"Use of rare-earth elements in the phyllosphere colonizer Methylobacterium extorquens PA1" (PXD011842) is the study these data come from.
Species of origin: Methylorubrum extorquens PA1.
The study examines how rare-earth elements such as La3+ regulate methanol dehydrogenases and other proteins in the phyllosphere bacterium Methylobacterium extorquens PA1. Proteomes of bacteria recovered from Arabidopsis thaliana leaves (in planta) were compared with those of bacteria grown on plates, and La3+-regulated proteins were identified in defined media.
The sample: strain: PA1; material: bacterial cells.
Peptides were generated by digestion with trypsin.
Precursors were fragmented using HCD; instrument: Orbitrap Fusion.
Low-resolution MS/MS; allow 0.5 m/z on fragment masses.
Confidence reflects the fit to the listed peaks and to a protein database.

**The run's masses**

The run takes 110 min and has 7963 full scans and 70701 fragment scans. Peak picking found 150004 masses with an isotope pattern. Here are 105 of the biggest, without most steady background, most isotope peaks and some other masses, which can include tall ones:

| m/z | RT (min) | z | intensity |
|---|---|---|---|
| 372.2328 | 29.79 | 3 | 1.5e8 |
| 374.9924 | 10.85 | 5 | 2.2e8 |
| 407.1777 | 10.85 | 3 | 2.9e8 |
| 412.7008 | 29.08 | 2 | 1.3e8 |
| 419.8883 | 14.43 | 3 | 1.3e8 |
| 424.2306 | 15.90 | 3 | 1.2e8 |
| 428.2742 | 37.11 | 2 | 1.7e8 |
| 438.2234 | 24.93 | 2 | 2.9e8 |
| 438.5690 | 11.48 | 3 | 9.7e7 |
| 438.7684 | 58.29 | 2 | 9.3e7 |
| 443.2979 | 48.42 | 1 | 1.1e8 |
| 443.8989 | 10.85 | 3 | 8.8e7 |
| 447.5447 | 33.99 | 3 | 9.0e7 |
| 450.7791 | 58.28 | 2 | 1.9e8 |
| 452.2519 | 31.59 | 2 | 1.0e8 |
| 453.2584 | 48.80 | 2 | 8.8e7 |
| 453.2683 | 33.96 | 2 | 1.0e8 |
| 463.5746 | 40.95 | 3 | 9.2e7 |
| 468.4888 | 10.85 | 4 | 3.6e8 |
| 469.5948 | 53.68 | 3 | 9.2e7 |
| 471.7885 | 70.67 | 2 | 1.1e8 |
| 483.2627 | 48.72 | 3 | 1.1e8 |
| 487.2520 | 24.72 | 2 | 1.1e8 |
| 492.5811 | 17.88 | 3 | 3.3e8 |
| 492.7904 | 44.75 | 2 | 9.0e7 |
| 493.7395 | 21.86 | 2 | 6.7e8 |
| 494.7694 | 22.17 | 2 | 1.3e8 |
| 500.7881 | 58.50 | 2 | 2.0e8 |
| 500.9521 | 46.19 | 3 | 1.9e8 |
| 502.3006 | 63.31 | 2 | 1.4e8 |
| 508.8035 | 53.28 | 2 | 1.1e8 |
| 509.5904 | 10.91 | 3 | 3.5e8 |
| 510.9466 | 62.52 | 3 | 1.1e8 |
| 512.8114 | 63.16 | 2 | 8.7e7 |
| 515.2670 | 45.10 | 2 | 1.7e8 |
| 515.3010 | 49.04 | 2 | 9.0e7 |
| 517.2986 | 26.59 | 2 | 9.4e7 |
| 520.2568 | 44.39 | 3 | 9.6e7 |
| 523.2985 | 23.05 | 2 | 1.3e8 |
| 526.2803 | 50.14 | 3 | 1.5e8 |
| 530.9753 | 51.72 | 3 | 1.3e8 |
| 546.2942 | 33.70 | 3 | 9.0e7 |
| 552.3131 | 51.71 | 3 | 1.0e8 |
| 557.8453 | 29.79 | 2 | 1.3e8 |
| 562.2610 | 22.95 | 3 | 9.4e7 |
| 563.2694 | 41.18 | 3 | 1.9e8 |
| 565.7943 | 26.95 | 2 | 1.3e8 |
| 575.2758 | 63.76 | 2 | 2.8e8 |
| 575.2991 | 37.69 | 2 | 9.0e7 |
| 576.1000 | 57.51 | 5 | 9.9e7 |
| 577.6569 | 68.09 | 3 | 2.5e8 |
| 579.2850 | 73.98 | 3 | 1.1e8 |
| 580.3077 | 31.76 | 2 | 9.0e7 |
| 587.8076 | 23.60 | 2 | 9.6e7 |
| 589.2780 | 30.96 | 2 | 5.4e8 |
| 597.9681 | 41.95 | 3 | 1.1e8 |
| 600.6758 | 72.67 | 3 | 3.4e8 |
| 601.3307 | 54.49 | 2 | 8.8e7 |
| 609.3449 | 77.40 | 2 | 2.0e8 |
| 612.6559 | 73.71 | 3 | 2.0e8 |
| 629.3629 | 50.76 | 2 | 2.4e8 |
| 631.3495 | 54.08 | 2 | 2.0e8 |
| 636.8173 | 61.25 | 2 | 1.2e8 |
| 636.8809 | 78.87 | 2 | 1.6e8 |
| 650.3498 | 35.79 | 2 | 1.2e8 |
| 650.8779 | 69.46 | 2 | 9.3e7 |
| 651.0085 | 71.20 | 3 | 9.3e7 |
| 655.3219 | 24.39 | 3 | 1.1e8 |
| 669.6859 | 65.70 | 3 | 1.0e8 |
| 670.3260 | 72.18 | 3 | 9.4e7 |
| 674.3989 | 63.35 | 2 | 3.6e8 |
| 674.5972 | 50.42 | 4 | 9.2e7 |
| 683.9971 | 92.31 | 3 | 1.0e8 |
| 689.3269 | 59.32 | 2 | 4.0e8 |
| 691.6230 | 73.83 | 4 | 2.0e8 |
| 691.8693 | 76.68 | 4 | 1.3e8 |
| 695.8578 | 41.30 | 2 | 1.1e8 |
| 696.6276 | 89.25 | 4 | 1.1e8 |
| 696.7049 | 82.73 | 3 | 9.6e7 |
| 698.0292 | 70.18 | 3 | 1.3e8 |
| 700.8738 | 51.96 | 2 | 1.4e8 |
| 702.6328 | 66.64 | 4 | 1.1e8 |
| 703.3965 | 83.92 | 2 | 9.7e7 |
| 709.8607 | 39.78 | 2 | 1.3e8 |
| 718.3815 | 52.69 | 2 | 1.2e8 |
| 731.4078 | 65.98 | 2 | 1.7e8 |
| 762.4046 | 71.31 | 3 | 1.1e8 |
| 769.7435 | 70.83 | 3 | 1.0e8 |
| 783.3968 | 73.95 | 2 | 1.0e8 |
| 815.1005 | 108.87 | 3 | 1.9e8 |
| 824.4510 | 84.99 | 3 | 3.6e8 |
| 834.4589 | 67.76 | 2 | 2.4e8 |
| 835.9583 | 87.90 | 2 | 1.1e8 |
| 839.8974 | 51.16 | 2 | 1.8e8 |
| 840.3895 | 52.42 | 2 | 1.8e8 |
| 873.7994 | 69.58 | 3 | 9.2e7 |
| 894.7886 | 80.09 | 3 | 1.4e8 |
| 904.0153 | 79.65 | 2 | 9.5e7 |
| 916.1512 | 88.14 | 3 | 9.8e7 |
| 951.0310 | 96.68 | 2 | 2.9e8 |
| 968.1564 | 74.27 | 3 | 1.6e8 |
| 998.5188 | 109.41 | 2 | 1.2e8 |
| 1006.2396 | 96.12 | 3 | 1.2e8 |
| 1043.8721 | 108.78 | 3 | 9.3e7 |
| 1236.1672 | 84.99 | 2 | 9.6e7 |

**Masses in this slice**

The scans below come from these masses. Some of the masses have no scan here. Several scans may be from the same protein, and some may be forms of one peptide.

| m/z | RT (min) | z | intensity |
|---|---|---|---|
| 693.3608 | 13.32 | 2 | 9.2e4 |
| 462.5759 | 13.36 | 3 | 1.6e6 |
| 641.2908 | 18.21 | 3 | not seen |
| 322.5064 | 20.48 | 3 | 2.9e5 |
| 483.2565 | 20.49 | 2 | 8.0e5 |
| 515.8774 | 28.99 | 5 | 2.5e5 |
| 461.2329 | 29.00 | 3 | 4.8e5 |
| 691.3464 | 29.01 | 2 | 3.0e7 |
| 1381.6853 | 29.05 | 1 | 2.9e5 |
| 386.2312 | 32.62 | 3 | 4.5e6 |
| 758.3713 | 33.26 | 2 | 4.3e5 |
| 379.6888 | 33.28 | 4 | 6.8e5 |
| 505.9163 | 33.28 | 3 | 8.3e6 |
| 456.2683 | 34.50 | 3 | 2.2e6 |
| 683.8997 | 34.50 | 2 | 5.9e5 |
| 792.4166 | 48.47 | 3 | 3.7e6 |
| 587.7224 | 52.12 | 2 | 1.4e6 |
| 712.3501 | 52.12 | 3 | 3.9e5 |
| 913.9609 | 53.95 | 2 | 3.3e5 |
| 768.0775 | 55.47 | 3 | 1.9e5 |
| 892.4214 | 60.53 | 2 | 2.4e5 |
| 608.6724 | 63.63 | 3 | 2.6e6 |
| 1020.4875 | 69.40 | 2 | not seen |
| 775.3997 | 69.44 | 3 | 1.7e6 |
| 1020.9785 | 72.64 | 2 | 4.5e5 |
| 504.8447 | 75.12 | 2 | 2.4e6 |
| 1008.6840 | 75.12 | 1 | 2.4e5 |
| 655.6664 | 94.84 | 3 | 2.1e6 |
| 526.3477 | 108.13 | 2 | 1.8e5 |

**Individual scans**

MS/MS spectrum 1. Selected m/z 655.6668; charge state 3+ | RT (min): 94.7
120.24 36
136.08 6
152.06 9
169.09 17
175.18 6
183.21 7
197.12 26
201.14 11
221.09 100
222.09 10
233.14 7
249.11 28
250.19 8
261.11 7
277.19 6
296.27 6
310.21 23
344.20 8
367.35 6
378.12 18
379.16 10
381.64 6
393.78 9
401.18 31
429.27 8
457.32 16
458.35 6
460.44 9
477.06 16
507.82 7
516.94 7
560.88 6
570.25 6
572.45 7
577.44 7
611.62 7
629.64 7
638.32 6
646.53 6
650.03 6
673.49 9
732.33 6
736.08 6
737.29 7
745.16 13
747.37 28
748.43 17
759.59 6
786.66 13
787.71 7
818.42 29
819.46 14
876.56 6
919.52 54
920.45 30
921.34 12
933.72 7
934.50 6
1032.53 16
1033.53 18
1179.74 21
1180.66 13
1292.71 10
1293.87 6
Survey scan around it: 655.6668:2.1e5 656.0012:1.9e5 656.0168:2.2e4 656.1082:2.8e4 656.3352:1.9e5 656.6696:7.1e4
Call: no confident match

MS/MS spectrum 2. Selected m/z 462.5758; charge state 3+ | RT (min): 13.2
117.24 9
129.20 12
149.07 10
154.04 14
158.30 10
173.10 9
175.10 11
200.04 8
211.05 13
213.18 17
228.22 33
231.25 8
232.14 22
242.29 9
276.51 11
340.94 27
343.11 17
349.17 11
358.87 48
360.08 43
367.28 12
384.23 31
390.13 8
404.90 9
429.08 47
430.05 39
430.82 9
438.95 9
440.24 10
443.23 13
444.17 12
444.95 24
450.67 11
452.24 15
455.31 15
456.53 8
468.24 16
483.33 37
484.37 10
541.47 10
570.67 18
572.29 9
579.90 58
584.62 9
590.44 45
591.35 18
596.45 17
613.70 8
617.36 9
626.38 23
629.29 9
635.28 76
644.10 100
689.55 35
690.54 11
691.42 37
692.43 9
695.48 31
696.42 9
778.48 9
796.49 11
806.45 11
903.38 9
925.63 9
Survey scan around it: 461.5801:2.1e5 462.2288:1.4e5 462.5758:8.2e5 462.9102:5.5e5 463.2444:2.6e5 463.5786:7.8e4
Call: VQRVPDTETQGR
Confidence in the match: secure
Other possibilities: n/a
Source protein: Peptide chain release factor 1 (prfA, A9W1A4, Methylorubrum extorquens)
Ion assignments:
m/z 175.10: y1 +R
m/z 232.14: y2 +G
m/z 231.25: y4++ +TQ
m/z 590.44: y5 +E
m/z 691.42: y6 +T
m/z 806.45: y7 +D
m/z 903.38: y8 +P
m/z 452.24: y8++
m/z 579.90: y10++ +RV
m/z 644.10: y11++ +Q
m/z 228.22: b2 +VQ
m/z 384.23: b3 +R
m/z 483.33: b4 +V
m/z 242.29: b4++
m/z 695.48: b6 +PD
m/z 796.49: b7 +T
m/z 925.63: b8 +E
m/z 572.29: y5-H2O
m/z 211.05: b2-NH3
m/z 367.28: b3-NH3
m/z 443.23: y4-H2O or y8-H2O++
m/z 484.37: b4 isotope
m/z 591.35: y5 isotope
m/z 692.43: y6 isotope
m/z 696.42: b6 isotope

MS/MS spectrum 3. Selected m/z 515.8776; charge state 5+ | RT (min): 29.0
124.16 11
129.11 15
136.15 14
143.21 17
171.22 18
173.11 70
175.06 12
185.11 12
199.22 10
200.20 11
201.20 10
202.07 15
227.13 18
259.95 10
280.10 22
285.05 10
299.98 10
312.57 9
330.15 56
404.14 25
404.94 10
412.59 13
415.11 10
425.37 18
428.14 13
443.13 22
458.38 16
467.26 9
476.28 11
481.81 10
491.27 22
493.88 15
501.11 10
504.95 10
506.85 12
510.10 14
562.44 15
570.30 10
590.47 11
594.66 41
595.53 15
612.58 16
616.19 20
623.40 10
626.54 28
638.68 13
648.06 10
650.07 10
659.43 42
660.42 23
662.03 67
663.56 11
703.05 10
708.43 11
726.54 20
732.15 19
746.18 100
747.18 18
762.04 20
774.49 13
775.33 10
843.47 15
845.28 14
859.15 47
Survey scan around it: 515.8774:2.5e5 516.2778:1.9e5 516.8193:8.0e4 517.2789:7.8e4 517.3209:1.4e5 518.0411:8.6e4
Call: SIGLGRPGGRIEEEAPAPEPATKSR
Confidence in the match: secure
Other possibilities: n/a
Source protein: MucR family transcriptional regulator (BK022_02285, A0A1S1PA01, Methylorubrum extorquens)
Ion assignments:
m/z 175.06: y1 +R
m/z 491.27: y4 +TKS
m/z 562.44: y5 +A
m/z 659.43: y6 +P
m/z 330.15: y6++
m/z 594.66: y16+++
m/z 428.14: b5
m/z 476.28: b10++
m/z 662.03: b13++ +IEE
m/z 726.54: b14++ +E
m/z 762.04: b15++ +A
m/z 173.11: a2
m/z 660.42: y6 isotope

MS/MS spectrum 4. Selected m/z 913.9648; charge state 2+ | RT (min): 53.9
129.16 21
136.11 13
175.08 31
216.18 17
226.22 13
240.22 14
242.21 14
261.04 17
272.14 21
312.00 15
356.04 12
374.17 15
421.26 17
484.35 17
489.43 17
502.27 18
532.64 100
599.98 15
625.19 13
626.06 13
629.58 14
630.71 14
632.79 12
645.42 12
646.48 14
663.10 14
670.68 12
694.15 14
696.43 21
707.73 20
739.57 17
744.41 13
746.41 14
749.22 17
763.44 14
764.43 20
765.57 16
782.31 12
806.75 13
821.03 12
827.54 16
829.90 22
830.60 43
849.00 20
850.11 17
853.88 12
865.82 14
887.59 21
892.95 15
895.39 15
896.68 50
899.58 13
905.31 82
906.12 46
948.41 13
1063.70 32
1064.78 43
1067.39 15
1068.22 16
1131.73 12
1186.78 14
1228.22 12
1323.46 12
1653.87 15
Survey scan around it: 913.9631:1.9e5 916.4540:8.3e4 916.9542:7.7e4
Call: none found

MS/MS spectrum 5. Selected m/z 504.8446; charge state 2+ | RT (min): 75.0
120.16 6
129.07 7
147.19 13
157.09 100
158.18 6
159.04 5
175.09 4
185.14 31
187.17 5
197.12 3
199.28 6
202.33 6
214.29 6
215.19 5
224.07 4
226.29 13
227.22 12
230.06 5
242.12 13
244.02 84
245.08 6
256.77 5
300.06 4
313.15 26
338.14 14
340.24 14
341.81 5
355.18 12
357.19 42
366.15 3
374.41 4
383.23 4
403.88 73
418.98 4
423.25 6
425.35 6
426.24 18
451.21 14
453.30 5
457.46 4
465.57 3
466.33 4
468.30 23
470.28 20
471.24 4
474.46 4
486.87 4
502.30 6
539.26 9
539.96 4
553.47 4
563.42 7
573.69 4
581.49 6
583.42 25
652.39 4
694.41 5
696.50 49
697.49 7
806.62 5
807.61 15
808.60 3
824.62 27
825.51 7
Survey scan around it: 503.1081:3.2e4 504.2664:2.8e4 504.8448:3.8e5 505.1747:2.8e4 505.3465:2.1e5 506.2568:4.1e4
Call: ALQLILLPK
Confidence in the match: secure
Other possibilities: n/a
Source protein: Peptide chain release factor 1 (prfA, A9W1A4, Methylorubrum extorquens)
Ion assignments:
m/z 147.19: y1 +K
m/z 244.02: y2 +P
m/z 357.19: y3 +L
m/z 470.28: y4 +L
m/z 583.42: y5 +I
m/z 696.50: y6 +L
m/z 824.62: y7 +Q
m/z 185.14: b2 +AL
m/z 313.15: b3 +Q
m/z 426.24: b4 +L
m/z 539.26: b5 +I
m/z 652.39: b6 +L
m/z 129.07: y1-H2O
m/z 340.24: y3-NH3
m/z 453.30: y4-NH3
m/z 157.09: a2
m/z 471.24: y4 isotope
m/z 697.49: y6 isotope
m/z 825.51: y7 isotope

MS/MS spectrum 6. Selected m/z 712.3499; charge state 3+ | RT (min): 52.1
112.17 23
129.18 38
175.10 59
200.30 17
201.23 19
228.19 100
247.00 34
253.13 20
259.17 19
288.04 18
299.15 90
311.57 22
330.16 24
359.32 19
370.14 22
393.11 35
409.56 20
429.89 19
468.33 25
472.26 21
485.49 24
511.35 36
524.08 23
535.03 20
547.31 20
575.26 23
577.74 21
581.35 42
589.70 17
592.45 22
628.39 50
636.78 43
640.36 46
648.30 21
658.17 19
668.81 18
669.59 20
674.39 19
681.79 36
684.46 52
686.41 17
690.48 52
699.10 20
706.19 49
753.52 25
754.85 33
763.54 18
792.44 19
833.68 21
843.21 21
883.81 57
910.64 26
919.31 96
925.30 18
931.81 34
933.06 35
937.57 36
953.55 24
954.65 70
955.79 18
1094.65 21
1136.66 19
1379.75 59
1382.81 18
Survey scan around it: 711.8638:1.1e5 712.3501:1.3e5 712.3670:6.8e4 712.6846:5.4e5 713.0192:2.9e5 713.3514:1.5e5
Call: (carb)-ALAAEEKPEAEEALEQAHR
Confidence in the match: probable
Other possibilities: n/a
Source protein: Peptide chain release factor 1 (prfA, A9W1A4, Methylorubrum extorquens)
Ion assignments:
m/z 175.10: y1 +R
m/z 511.35: y4 +QAH
m/z 640.36: y5 +E
m/z 753.52: y6 +L
m/z 953.55: y8 +EA
m/z 577.74: y10++ +AE
m/z 1379.75: y12 +PE
m/z 690.48: y12++
m/z 754.85: y13++ +K
m/z 883.81: y15++ +EE
m/z 589.70: y15+++
m/z 919.31: y16++ +A
m/z 954.65: y17++ +A
m/z 636.78: y17+++
m/z 674.39: y18+++ +L
m/z 228.19: b2 +(carb)-AL
m/z 299.15: b3 +A
m/z 628.39: b6 +AEE
m/z 1382.81: b13

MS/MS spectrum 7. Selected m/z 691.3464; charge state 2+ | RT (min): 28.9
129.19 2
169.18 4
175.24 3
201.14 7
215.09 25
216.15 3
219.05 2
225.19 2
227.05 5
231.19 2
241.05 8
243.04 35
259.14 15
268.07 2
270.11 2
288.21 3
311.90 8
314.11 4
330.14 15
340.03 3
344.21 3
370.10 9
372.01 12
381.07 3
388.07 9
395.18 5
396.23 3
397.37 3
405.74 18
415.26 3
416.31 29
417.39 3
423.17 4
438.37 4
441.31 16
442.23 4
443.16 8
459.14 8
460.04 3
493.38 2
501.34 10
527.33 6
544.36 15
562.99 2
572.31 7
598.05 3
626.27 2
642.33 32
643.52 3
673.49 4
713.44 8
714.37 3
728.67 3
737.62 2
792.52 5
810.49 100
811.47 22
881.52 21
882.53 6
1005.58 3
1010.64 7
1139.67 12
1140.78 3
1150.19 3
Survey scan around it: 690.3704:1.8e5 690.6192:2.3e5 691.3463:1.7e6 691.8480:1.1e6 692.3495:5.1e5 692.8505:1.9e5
Call: IEEEAPAPEPATK
Confidence in the match: secure
Other possibilities: n/a
Source protein: MucR family transcriptional regulator (BK022_02285, A0A1S1PA01, Methylorubrum extorquens)
Ion assignments:
m/z 416.31: y4
m/z 642.33: y6 +PE
m/z 713.44: y7 +A
m/z 810.49: y8 +P
m/z 405.74: y8++
m/z 881.52: y9 +A
m/z 441.31: y9++
m/z 1010.64: y10 +E
m/z 1139.67: y11 +E
m/z 243.04: b2 +IE
m/z 372.01: b3 +E
m/z 501.34: b4 +E
m/z 572.31: b5 +A
m/z 129.19: y1-H2O
m/z 231.19: y2-NH3
m/z 527.33: y5-H2O
m/z 792.52: y8-H2O
m/z 225.19: b2-H2O
m/z 215.09: a2
m/z 344.21: a3
m/z 544.36: a5
m/z 417.39: y4 isotope
m/z 643.52: y6 isotope
m/z 714.37: y7 isotope
m/z 811.47: y8 isotope
m/z 882.53: y9 isotope
m/z 1140.78: y11 isotope

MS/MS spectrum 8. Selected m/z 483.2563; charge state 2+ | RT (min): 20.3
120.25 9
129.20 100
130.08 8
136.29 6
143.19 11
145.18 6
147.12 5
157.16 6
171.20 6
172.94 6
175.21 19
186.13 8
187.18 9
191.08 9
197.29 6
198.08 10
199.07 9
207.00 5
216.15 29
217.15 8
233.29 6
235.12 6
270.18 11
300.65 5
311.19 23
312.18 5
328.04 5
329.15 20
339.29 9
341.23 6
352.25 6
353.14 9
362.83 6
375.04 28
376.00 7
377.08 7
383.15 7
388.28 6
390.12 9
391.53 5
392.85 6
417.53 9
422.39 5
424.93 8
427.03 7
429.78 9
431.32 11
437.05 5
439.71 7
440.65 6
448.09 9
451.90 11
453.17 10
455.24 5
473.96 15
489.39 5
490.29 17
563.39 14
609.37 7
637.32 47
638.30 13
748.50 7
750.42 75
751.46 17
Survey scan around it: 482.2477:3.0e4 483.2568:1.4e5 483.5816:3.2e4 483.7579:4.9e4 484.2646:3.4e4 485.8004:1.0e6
Call: SKLFDAER
Confidence in the match: secure
Other possibilities: n/a
Source protein: Peptide chain release factor 1 (prfA, A9W1A4, Methylorubrum extorquens)
Ion assignments:
m/z 175.21: y1 +R
m/z 490.29: y4 +DAE
m/z 637.32: y5 +F
m/z 750.42: y6 +L
m/z 216.15: b2 +SK
m/z 329.15: b3 +L
m/z 157.16: y1-H2O
m/z 198.08: b2-H2O
m/z 311.19: b3-H2O
m/z 563.39: a5
m/z 120.25: F immonium
m/z 638.30: y5 isotope
m/z 751.46: y6 isotope

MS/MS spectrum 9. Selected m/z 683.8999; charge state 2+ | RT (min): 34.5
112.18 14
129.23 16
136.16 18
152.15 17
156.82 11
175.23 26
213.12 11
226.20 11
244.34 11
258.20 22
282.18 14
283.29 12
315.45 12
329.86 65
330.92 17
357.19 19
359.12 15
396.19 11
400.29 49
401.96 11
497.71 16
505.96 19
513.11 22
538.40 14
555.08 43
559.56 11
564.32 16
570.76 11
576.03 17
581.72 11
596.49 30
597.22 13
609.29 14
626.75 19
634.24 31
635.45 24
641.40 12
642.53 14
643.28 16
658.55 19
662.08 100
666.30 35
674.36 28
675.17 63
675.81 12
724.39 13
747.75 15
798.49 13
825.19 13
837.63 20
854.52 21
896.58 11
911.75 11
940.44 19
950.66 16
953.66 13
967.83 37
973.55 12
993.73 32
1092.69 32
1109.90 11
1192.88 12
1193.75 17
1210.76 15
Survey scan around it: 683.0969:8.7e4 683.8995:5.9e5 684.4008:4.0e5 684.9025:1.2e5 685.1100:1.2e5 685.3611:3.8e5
Call: TGVVGVLQGRPGAR
Confidence in the match: secure
Other possibilities: n/a
Source protein: Amidohydrolase (KEC54_24150, A0AAX3WFU3, Methylorubrum extorquens)
Ion assignments:
m/z 175.23: y1 +R
m/z 400.29: y4 +PGA
m/z 854.52: y8
m/z 953.66: y9 +V
m/z 505.96: y10++ +G
m/z 1109.90: y11 +V
m/z 258.20: b3 +TGV
m/z 357.19: b4 +V
m/z 513.11: b6 +GV
m/z 967.83: b10
m/z 1192.88: b13 +PGA
m/z 538.40: y5-H2O
m/z 724.39: y7-NH3
m/z 1092.69: y11-NH3
m/z 396.19: b5-H2O
m/z 950.66: b10-NH3
m/z 675.17: precursor-H2O++

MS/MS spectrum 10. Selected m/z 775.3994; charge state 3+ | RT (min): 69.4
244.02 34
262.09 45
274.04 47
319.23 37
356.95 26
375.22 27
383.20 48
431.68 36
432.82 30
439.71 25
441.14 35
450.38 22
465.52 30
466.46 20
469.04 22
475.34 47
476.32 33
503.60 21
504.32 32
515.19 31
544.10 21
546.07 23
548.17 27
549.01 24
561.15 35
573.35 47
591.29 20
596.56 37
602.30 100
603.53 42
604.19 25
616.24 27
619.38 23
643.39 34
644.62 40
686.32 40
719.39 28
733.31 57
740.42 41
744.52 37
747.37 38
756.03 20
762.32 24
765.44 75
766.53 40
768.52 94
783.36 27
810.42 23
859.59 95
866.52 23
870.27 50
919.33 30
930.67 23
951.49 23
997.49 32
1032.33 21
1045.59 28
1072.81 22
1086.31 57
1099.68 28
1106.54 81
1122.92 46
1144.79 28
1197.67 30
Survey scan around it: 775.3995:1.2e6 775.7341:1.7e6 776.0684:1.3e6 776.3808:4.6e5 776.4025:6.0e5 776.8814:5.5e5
Call: HDIVTAQLADGSADAGSIVQLSR
Confidence in the match: secure
Other possibilities: n/a
Source protein: Peptide chain release factor 1 (prfA, A9W1A4, Methylorubrum extorquens)
Ion assignments:
m/z 262.09: y2 +SR
m/z 375.22: y3 +L
m/z 859.59: y8
m/z 1045.59: y10 +DA
m/z 319.23: b6++
m/z 765.44: b7 +Q
m/z 383.20: b7++
m/z 439.71: b8++ +L
m/z 475.34: b9++ +A
m/z 561.15: b11++ +DG
m/z 733.31: b15++
m/z 762.32: b16++ +G
m/z 1032.33: b21++
m/z 548.17: b5-H2O
m/z 619.38: b6-H2O
m/z 602.30: y5 or y12++
m/z 930.67: y9 or y19++
m/z 766.53: b7 isotope

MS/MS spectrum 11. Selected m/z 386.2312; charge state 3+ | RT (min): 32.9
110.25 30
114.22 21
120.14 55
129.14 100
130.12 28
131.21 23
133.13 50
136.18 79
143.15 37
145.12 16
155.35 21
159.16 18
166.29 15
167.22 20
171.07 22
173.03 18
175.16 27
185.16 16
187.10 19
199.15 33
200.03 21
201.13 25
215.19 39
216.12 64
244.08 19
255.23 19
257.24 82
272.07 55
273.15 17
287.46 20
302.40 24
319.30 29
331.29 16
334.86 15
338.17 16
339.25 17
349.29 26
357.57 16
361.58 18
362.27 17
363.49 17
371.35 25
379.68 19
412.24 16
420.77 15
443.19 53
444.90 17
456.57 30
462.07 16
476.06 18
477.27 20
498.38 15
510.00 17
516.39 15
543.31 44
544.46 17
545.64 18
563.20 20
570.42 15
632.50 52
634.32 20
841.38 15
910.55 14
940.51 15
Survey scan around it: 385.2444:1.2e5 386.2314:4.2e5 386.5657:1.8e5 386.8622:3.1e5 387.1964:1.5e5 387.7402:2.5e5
Call: no confident match

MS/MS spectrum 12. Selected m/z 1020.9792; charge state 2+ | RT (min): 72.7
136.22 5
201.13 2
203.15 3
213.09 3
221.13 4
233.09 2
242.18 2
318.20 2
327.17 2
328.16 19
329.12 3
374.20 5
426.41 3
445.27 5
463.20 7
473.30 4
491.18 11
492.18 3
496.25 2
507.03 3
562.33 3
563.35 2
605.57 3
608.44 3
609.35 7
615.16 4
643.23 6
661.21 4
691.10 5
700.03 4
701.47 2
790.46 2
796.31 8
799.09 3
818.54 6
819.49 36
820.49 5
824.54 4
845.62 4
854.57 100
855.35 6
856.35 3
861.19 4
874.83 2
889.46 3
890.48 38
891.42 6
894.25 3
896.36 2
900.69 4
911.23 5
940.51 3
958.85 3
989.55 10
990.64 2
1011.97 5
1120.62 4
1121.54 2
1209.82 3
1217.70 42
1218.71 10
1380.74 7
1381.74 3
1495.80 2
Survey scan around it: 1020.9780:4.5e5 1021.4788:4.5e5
Call: YGLPN(deam)DYPMVAPNYAAQR
Confidence in the match: probable
Other possibilities: n/a
Source protein: MucR family transcriptional regulator (BK022_02285, A0A1S1PA01, Methylorubrum extorquens)
Ion assignments:
m/z 374.20: y3 +AQR
m/z 445.27: y4 +A
m/z 608.44: y5 +Y
m/z 819.49: y7 +PN
m/z 890.48: y8 +A
m/z 989.55: y9 +V
m/z 1120.62: y10 +M
m/z 1217.70: y11 +P
m/z 609.35: y11++
m/z 1380.74: y12 +Y
m/z 1495.80: y13 +D
m/z 854.57: y15++ +PN(deam)
m/z 221.13: b2 +YG
m/z 661.21: b6
m/z 203.15: b2-H2O
m/z 643.23: b6-H2O
m/z 796.31: a7
m/z 1011.97: precursor-H2O++
m/z 820.49: y7 isotope
m/z 891.42: y8 isotope
m/z 990.64: y9 isotope
m/z 1121.54: y10 isotope
m/z 1218.71: y11 isotope
m/z 1381.74: y12 isotope

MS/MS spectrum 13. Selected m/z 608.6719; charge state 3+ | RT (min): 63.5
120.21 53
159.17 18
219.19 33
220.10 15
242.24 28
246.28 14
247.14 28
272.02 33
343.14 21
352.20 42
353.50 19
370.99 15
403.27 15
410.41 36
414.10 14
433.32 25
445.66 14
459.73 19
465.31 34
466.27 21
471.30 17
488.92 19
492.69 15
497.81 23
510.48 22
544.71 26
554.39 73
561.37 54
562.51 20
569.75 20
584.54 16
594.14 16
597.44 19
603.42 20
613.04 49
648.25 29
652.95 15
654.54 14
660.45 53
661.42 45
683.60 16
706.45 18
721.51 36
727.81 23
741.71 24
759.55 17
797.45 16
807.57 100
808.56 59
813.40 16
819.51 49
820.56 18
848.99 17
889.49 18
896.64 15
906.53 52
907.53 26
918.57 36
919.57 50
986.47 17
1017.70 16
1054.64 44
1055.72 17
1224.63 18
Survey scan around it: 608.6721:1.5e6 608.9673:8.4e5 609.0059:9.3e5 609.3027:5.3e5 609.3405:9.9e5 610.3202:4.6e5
Call: ITHIPTGVVVFVQEER
Confidence in the match: secure
Other possibilities: n/a
Source protein: Peptide chain release factor 1 (prfA, A9W1A4, Methylorubrum extorquens)
Ion assignments:
m/z 433.32: y3 +EER
m/z 561.37: y4 +Q
m/z 660.45: y5 +V
m/z 807.57: y6 +F
m/z 906.53: y7 +V
m/z 352.20: b3 +ITH
m/z 465.31: b4 +I
m/z 819.51: b8
m/z 410.41: b8++
m/z 918.57: b9 +V
m/z 459.73: b9++
m/z 1017.70: b10 +V
m/z 889.49: y7-NH3
m/z 120.21: F immonium
m/z 808.56: y6 isotope
m/z 820.56: b8 isotope
m/z 907.53: y7 isotope

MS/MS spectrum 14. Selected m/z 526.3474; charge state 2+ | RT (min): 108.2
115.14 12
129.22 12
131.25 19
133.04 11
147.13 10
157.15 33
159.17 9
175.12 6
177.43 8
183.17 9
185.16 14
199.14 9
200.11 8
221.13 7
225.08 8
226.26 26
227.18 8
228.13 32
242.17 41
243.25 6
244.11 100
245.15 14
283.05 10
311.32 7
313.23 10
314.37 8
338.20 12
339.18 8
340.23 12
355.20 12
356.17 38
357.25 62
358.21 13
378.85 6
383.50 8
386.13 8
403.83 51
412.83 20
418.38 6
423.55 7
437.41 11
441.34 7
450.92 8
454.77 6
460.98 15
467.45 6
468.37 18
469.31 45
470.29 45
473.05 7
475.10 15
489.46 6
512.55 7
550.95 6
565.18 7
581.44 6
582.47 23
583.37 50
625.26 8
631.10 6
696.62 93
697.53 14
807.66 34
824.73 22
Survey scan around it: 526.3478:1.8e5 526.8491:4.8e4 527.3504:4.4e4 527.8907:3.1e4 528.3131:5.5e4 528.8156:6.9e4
Relative to scan 5, the neutral mass is about 43.01 Da heavier. Recurring here: scan 5's y1, y2, y3, y4, y5 and y6. Moved by the same mass: scan 5's b2 to 228.13, b3 to 356.17, b4 to 469.31, b5 to 582.47.
Call: (carb)-ALQLILLPK
Confidence in the match: probable
Other possibilities: n/a
Source protein: Peptide chain release factor 1 (prfA, A9W1A4, Methylorubrum extorquens)
Ion assignments:
m/z 147.13: y1 +K
m/z 244.11: y2 +P
m/z 357.25: y3 +L
m/z 470.29: y4 +L
m/z 583.37: y5 +I
m/z 696.62: y6 +L
m/z 412.83: y7++ +Q
m/z 115.14: b1 +(carb)-A
m/z 228.13: b2 +L
m/z 356.17: b3 +Q
m/z 469.31: b4 +L
m/z 582.47: b5 +I
m/z 340.23: y3-NH3
m/z 338.20: b3-H2O
m/z 441.34: a4
m/z 358.21: y3 isotope
m/z 697.53: y6 isotope

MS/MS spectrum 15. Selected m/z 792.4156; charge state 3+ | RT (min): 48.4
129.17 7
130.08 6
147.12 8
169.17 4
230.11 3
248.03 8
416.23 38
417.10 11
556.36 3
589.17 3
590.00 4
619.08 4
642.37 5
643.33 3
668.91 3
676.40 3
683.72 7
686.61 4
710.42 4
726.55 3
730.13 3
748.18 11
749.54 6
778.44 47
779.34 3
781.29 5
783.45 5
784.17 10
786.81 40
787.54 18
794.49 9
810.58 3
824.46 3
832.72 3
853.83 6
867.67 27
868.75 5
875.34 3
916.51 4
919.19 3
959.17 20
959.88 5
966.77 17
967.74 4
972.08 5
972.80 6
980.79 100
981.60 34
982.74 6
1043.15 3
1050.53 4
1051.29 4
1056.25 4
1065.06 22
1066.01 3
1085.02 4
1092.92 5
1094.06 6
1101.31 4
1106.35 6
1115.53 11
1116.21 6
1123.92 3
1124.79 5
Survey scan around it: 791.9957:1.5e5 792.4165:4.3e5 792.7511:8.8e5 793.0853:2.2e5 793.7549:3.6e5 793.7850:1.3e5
Call: (carb)-SIGLGRPGGRIEEEAPAPEPATK
Confidence in the match: favoured
Other possibilities: n/a
Source protein: MucR family transcriptional regulator (BK022_02285, A0A1S1PA01, Methylorubrum extorquens), if the peptide is right
Ion assignments:
m/z 147.12: y1 +K
m/z 248.03: y2 +T
m/z 416.23: y4 +PA
m/z 642.37: y6 +PE
m/z 781.29: b8
m/z 748.18: b14++
m/z 783.45: b15++ +A
m/z 867.67: b17++ +PA
m/z 980.79: b19++ +PE
m/z 1115.53: b22++ +PAT
m/z 230.11: y2-H2O
m/z 786.81: precursor-H2O+++
m/z 417.10: y4 isotope

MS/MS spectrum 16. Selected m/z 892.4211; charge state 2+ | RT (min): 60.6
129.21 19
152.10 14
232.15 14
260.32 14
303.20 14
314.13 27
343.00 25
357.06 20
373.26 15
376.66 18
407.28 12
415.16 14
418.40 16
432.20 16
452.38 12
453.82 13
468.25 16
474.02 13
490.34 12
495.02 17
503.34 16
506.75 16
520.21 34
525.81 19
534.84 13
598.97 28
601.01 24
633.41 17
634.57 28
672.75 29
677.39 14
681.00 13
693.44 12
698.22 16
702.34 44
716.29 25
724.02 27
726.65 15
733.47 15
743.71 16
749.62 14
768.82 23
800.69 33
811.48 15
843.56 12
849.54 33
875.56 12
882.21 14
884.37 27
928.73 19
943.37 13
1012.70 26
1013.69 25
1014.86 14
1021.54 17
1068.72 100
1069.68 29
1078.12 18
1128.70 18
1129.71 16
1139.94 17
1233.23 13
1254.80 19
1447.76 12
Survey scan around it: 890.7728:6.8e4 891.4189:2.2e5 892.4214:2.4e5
Call: TDDPTDAPSPELLEAGR
Confidence in the match: secure
Other possibilities: n/a
Source protein: Probable GTP-binding protein EngB (engB, A0A1S1P049, Methylorubrum extorquens)
Ion assignments:
m/z 232.15: y2 +GR
m/z 303.20: y3 +A
m/z 432.20: y4 +E
m/z 1068.72: y10
m/z 534.84: y10++
m/z 1254.80: y12 +DA
m/z 716.29: b7
m/z 415.16: y4-NH3
m/z 314.13: b3-H2O
m/z 698.22: b7-H2O
m/z 1069.68: y10 isotope

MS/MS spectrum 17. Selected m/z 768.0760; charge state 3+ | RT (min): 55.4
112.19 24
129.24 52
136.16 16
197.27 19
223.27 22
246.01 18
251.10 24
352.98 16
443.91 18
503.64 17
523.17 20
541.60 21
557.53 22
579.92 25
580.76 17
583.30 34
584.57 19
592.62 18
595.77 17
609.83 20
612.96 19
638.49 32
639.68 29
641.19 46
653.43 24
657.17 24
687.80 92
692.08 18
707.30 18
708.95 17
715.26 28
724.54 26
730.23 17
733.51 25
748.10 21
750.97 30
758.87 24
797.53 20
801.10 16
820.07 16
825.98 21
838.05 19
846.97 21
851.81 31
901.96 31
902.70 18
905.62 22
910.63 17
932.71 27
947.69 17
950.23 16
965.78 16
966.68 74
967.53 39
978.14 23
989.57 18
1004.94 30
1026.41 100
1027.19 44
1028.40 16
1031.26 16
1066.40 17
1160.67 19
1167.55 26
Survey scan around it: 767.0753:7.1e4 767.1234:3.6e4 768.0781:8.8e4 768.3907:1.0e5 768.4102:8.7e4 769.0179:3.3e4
Call: none found

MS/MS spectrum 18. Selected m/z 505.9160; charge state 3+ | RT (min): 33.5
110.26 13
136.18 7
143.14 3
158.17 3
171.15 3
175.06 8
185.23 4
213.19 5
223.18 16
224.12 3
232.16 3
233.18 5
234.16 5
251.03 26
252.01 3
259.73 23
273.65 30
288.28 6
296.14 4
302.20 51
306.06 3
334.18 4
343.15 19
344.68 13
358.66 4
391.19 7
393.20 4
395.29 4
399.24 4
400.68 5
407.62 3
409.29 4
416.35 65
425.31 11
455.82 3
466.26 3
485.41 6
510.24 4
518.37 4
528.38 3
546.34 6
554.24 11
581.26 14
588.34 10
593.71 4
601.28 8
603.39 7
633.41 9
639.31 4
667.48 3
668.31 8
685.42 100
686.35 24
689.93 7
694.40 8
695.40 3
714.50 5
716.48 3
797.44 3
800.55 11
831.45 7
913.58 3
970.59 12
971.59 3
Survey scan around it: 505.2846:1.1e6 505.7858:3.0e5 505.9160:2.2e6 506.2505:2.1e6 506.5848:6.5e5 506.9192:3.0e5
Call: HLGTHGLDPYSYR
Confidence in the match: secure
Other possibilities: n/a
Source protein: MucR family transcriptional regulator (BK022_02285, A0A1S1PA01, Methylorubrum extorquens)
Ion assignments:
m/z 175.06: y1 +R
m/z 425.31: y3 +SY
m/z 213.19: y3++
m/z 588.34: y4 +Y
m/z 685.42: y5 +P
m/z 343.15: y5++
m/z 800.55: y6 +D
m/z 400.68: y6++
m/z 913.58: y7 +L
m/z 970.59: y8 +G
m/z 554.24: y9++ +H
m/z 633.41: y11++ +GT
m/z 689.93: y12++ +L
m/z 409.29: b4
m/z 273.65: b5++ +H
m/z 603.39: b6 +G
m/z 302.20: b6++
m/z 716.48: b7 +L
m/z 831.45: b8 +D
m/z 416.35: b8++
m/z 158.17: y1-NH3
m/z 667.48: y5-H2O
m/z 668.31: y5-NH3
m/z 233.18: b2-H2O
m/z 528.38: b5-H2O
m/z 223.18: a2
m/z 518.37: a5
m/z 136.18: Y immonium
m/z 686.35: y5 isotope
m/z 971.59: y8 isotope

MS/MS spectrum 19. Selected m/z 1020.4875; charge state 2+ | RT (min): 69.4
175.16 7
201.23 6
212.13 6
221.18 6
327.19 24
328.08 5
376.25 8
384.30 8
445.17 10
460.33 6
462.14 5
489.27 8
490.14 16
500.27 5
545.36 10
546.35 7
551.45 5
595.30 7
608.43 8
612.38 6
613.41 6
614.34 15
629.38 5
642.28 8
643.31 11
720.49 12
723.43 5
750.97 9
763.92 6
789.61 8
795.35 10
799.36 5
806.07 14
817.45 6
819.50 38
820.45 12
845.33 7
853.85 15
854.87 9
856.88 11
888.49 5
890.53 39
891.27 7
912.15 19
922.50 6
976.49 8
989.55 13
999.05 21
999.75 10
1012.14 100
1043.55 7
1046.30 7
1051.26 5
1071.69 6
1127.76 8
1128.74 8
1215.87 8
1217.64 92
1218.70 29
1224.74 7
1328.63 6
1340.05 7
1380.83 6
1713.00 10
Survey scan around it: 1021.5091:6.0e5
Compared with scan 12, this peptide measures about 0.98 Da lighter. The peaks in common include scan 12's b2, y4, y5, y7, y8, y9, y11 and y12.
Call: YGLPNDYPMVAPNYAAQR
Confidence in the match: secure
Other possibilities: n/a
Source protein: MucR family transcriptional regulator (BK022_02285, A0A1S1PA01, Methylorubrum extorquens)
Ion assignments:
m/z 175.16: y1 +R
m/z 445.17: y4 +AAQ
m/z 608.43: y5 +Y
m/z 819.50: y7 +PN
m/z 890.53: y8 +A
m/z 989.55: y9 +V
m/z 1217.64: y11 +PM
m/z 1380.83: y12 +Y
m/z 853.85: y15++ +PND
m/z 221.18: b2 +YG
m/z 545.36: b5 +LPN
m/z 642.28: b6-H2O
m/z 643.31: b6-NH3
m/z 795.35: a7
m/z 820.45: y7 isotope
m/z 1218.70: y11 isotope

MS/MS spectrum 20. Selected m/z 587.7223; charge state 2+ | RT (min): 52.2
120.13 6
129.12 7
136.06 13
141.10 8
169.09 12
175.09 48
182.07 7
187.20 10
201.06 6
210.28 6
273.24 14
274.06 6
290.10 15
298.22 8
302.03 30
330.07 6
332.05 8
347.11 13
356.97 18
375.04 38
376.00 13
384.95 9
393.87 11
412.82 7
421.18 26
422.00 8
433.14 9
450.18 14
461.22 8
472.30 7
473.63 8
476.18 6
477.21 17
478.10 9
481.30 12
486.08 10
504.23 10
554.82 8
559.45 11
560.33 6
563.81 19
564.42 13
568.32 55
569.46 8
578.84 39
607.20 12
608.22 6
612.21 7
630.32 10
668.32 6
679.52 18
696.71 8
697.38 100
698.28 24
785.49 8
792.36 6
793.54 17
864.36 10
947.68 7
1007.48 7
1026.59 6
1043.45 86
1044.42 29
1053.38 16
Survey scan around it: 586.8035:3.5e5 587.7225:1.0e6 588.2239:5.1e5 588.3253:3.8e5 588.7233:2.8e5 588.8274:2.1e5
Call: no confident match

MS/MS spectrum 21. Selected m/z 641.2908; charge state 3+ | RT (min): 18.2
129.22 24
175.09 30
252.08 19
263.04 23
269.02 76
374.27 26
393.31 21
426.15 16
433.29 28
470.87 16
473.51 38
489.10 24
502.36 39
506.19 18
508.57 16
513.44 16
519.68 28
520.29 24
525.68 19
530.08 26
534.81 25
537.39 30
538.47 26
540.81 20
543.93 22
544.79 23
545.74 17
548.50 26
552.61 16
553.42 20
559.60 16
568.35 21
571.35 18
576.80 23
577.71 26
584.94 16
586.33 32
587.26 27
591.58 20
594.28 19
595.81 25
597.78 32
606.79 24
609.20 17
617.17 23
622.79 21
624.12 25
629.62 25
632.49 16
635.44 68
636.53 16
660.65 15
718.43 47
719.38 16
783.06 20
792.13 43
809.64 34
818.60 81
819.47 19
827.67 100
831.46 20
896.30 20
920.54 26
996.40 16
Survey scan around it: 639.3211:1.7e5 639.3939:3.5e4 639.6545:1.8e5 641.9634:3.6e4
Call: MHAC(cam)GHDGHTTMLVGAAR
Confidence in the match: secure
Other possibilities: n/a
Source protein: Amidohydrolase (KEC54_24150, A0AAX3WFU3, Methylorubrum extorquens)
Ion assignments:
m/z 175.09: y1 +R
m/z 374.27: y4 +GAA
m/z 473.51: y5 +V
m/z 586.33: y6 +L
m/z 818.60: y8 +TM
m/z 792.13: y15++
m/z 827.67: y16++ +A
m/z 896.30: y17++ +H
m/z 597.78: y17+++
m/z 269.02: b2 +MH
m/z 502.36: b9++
m/z 568.35: y6-H2O
m/z 543.93: b10-H2O++
m/z 635.44: precursor-H2O+++
m/z 819.47: y8 isotope

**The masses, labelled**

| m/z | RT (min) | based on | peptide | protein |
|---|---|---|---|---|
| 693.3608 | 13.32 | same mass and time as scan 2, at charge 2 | VQRVPDTETQGR | prfA |
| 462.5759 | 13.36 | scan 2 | VQRVPDTETQGR | prfA |
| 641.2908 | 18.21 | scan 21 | MHAC(cam)GHDGHTTMLVGAAR | Amidohydrolase (A0AAX3WFU3) |
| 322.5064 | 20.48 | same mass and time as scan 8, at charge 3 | SKLFDAER | prfA |
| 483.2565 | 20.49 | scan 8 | SKLFDAER | prfA |
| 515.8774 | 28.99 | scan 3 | SIGLGRPGGRIEEEAPAPEPATKSR | MucR family transcriptional regulator (A0A1S1PA01) |
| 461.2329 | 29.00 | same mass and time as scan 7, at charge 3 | IEEEAPAPEPATK | MucR family transcriptional regulator (A0A1S1PA01) |
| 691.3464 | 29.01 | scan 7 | IEEEAPAPEPATK | MucR family transcriptional regulator (A0A1S1PA01) |
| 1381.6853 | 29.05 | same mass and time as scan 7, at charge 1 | IEEEAPAPEPATK | MucR family transcriptional regulator (A0A1S1PA01) |
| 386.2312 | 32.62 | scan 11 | no label | - |
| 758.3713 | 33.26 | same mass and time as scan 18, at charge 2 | HLGTHGLDPYSYR | MucR family transcriptional regulator (A0A1S1PA01) |
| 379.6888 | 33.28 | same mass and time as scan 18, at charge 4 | HLGTHGLDPYSYR | MucR family transcriptional regulator (A0A1S1PA01) |
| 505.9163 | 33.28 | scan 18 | HLGTHGLDPYSYR | MucR family transcriptional regulator (A0A1S1PA01) |
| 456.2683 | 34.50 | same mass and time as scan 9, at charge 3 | TGVVGVLQGRPGAR | Amidohydrolase (A0AAX3WFU3) |
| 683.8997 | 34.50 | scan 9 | TGVVGVLQGRPGAR | Amidohydrolase (A0AAX3WFU3) |
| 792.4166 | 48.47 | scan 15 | (carb)-SIGLGRPGGRIEEEAPAPEPATK (uncertain) | MucR family transcriptional regulator (A0A1S1PA01), if the peptide is right |
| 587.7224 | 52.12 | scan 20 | no label | - |
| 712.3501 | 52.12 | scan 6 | (carb)-ALAAEEKPEAEEALEQAHR | prfA |
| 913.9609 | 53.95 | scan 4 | no label | - |
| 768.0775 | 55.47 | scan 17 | no label | - |
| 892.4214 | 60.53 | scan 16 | TDDPTDAPSPELLEAGR | engB |
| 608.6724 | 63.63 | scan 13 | ITHIPTGVVVFVQEER | prfA |
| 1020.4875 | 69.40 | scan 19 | YGLPNDYPMVAPNYAAQR | MucR family transcriptional regulator (A0A1S1PA01) |
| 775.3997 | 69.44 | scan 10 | HDIVTAQLADGSADAGSIVQLSR | prfA |
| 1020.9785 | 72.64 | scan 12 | YGLPN(deam)DYPMVAPNYAAQR | MucR family transcriptional regulator (A0A1S1PA01) |
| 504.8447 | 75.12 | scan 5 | ALQLILLPK | prfA |
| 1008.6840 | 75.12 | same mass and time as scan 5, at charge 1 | ALQLILLPK | prfA |
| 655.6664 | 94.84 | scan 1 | no label | - |
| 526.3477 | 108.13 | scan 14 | (carb)-ALQLILLPK | prfA |

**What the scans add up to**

- Scans 2, 5, 6, 8, 10, 13 and 14: 6 peptides of Peptide chain release factor 1 (prfA, A9W1A4, Methylorubrum extorquens). These scans cover residues 16-38, 78-105, 186-197, 247-262 and 277-284 of its 361 residues.
- Scans 3, 7, 12, 18 and 19: 4 peptides of MucR family transcriptional regulator (BK022_02285, A0A1S1PA01, Methylorubrum extorquens). These scans cover residues 94-106, 109-126 and 132-156 of its 162 residues. Scan 15 may belong here too.
- Scans 9 and 21: 2 peptides of Amidohydrolase (KEC54_24150, A0AAX3WFU3, Methylorubrum extorquens). These scans cover residues 56-69 and 98-115 of its 385 residues.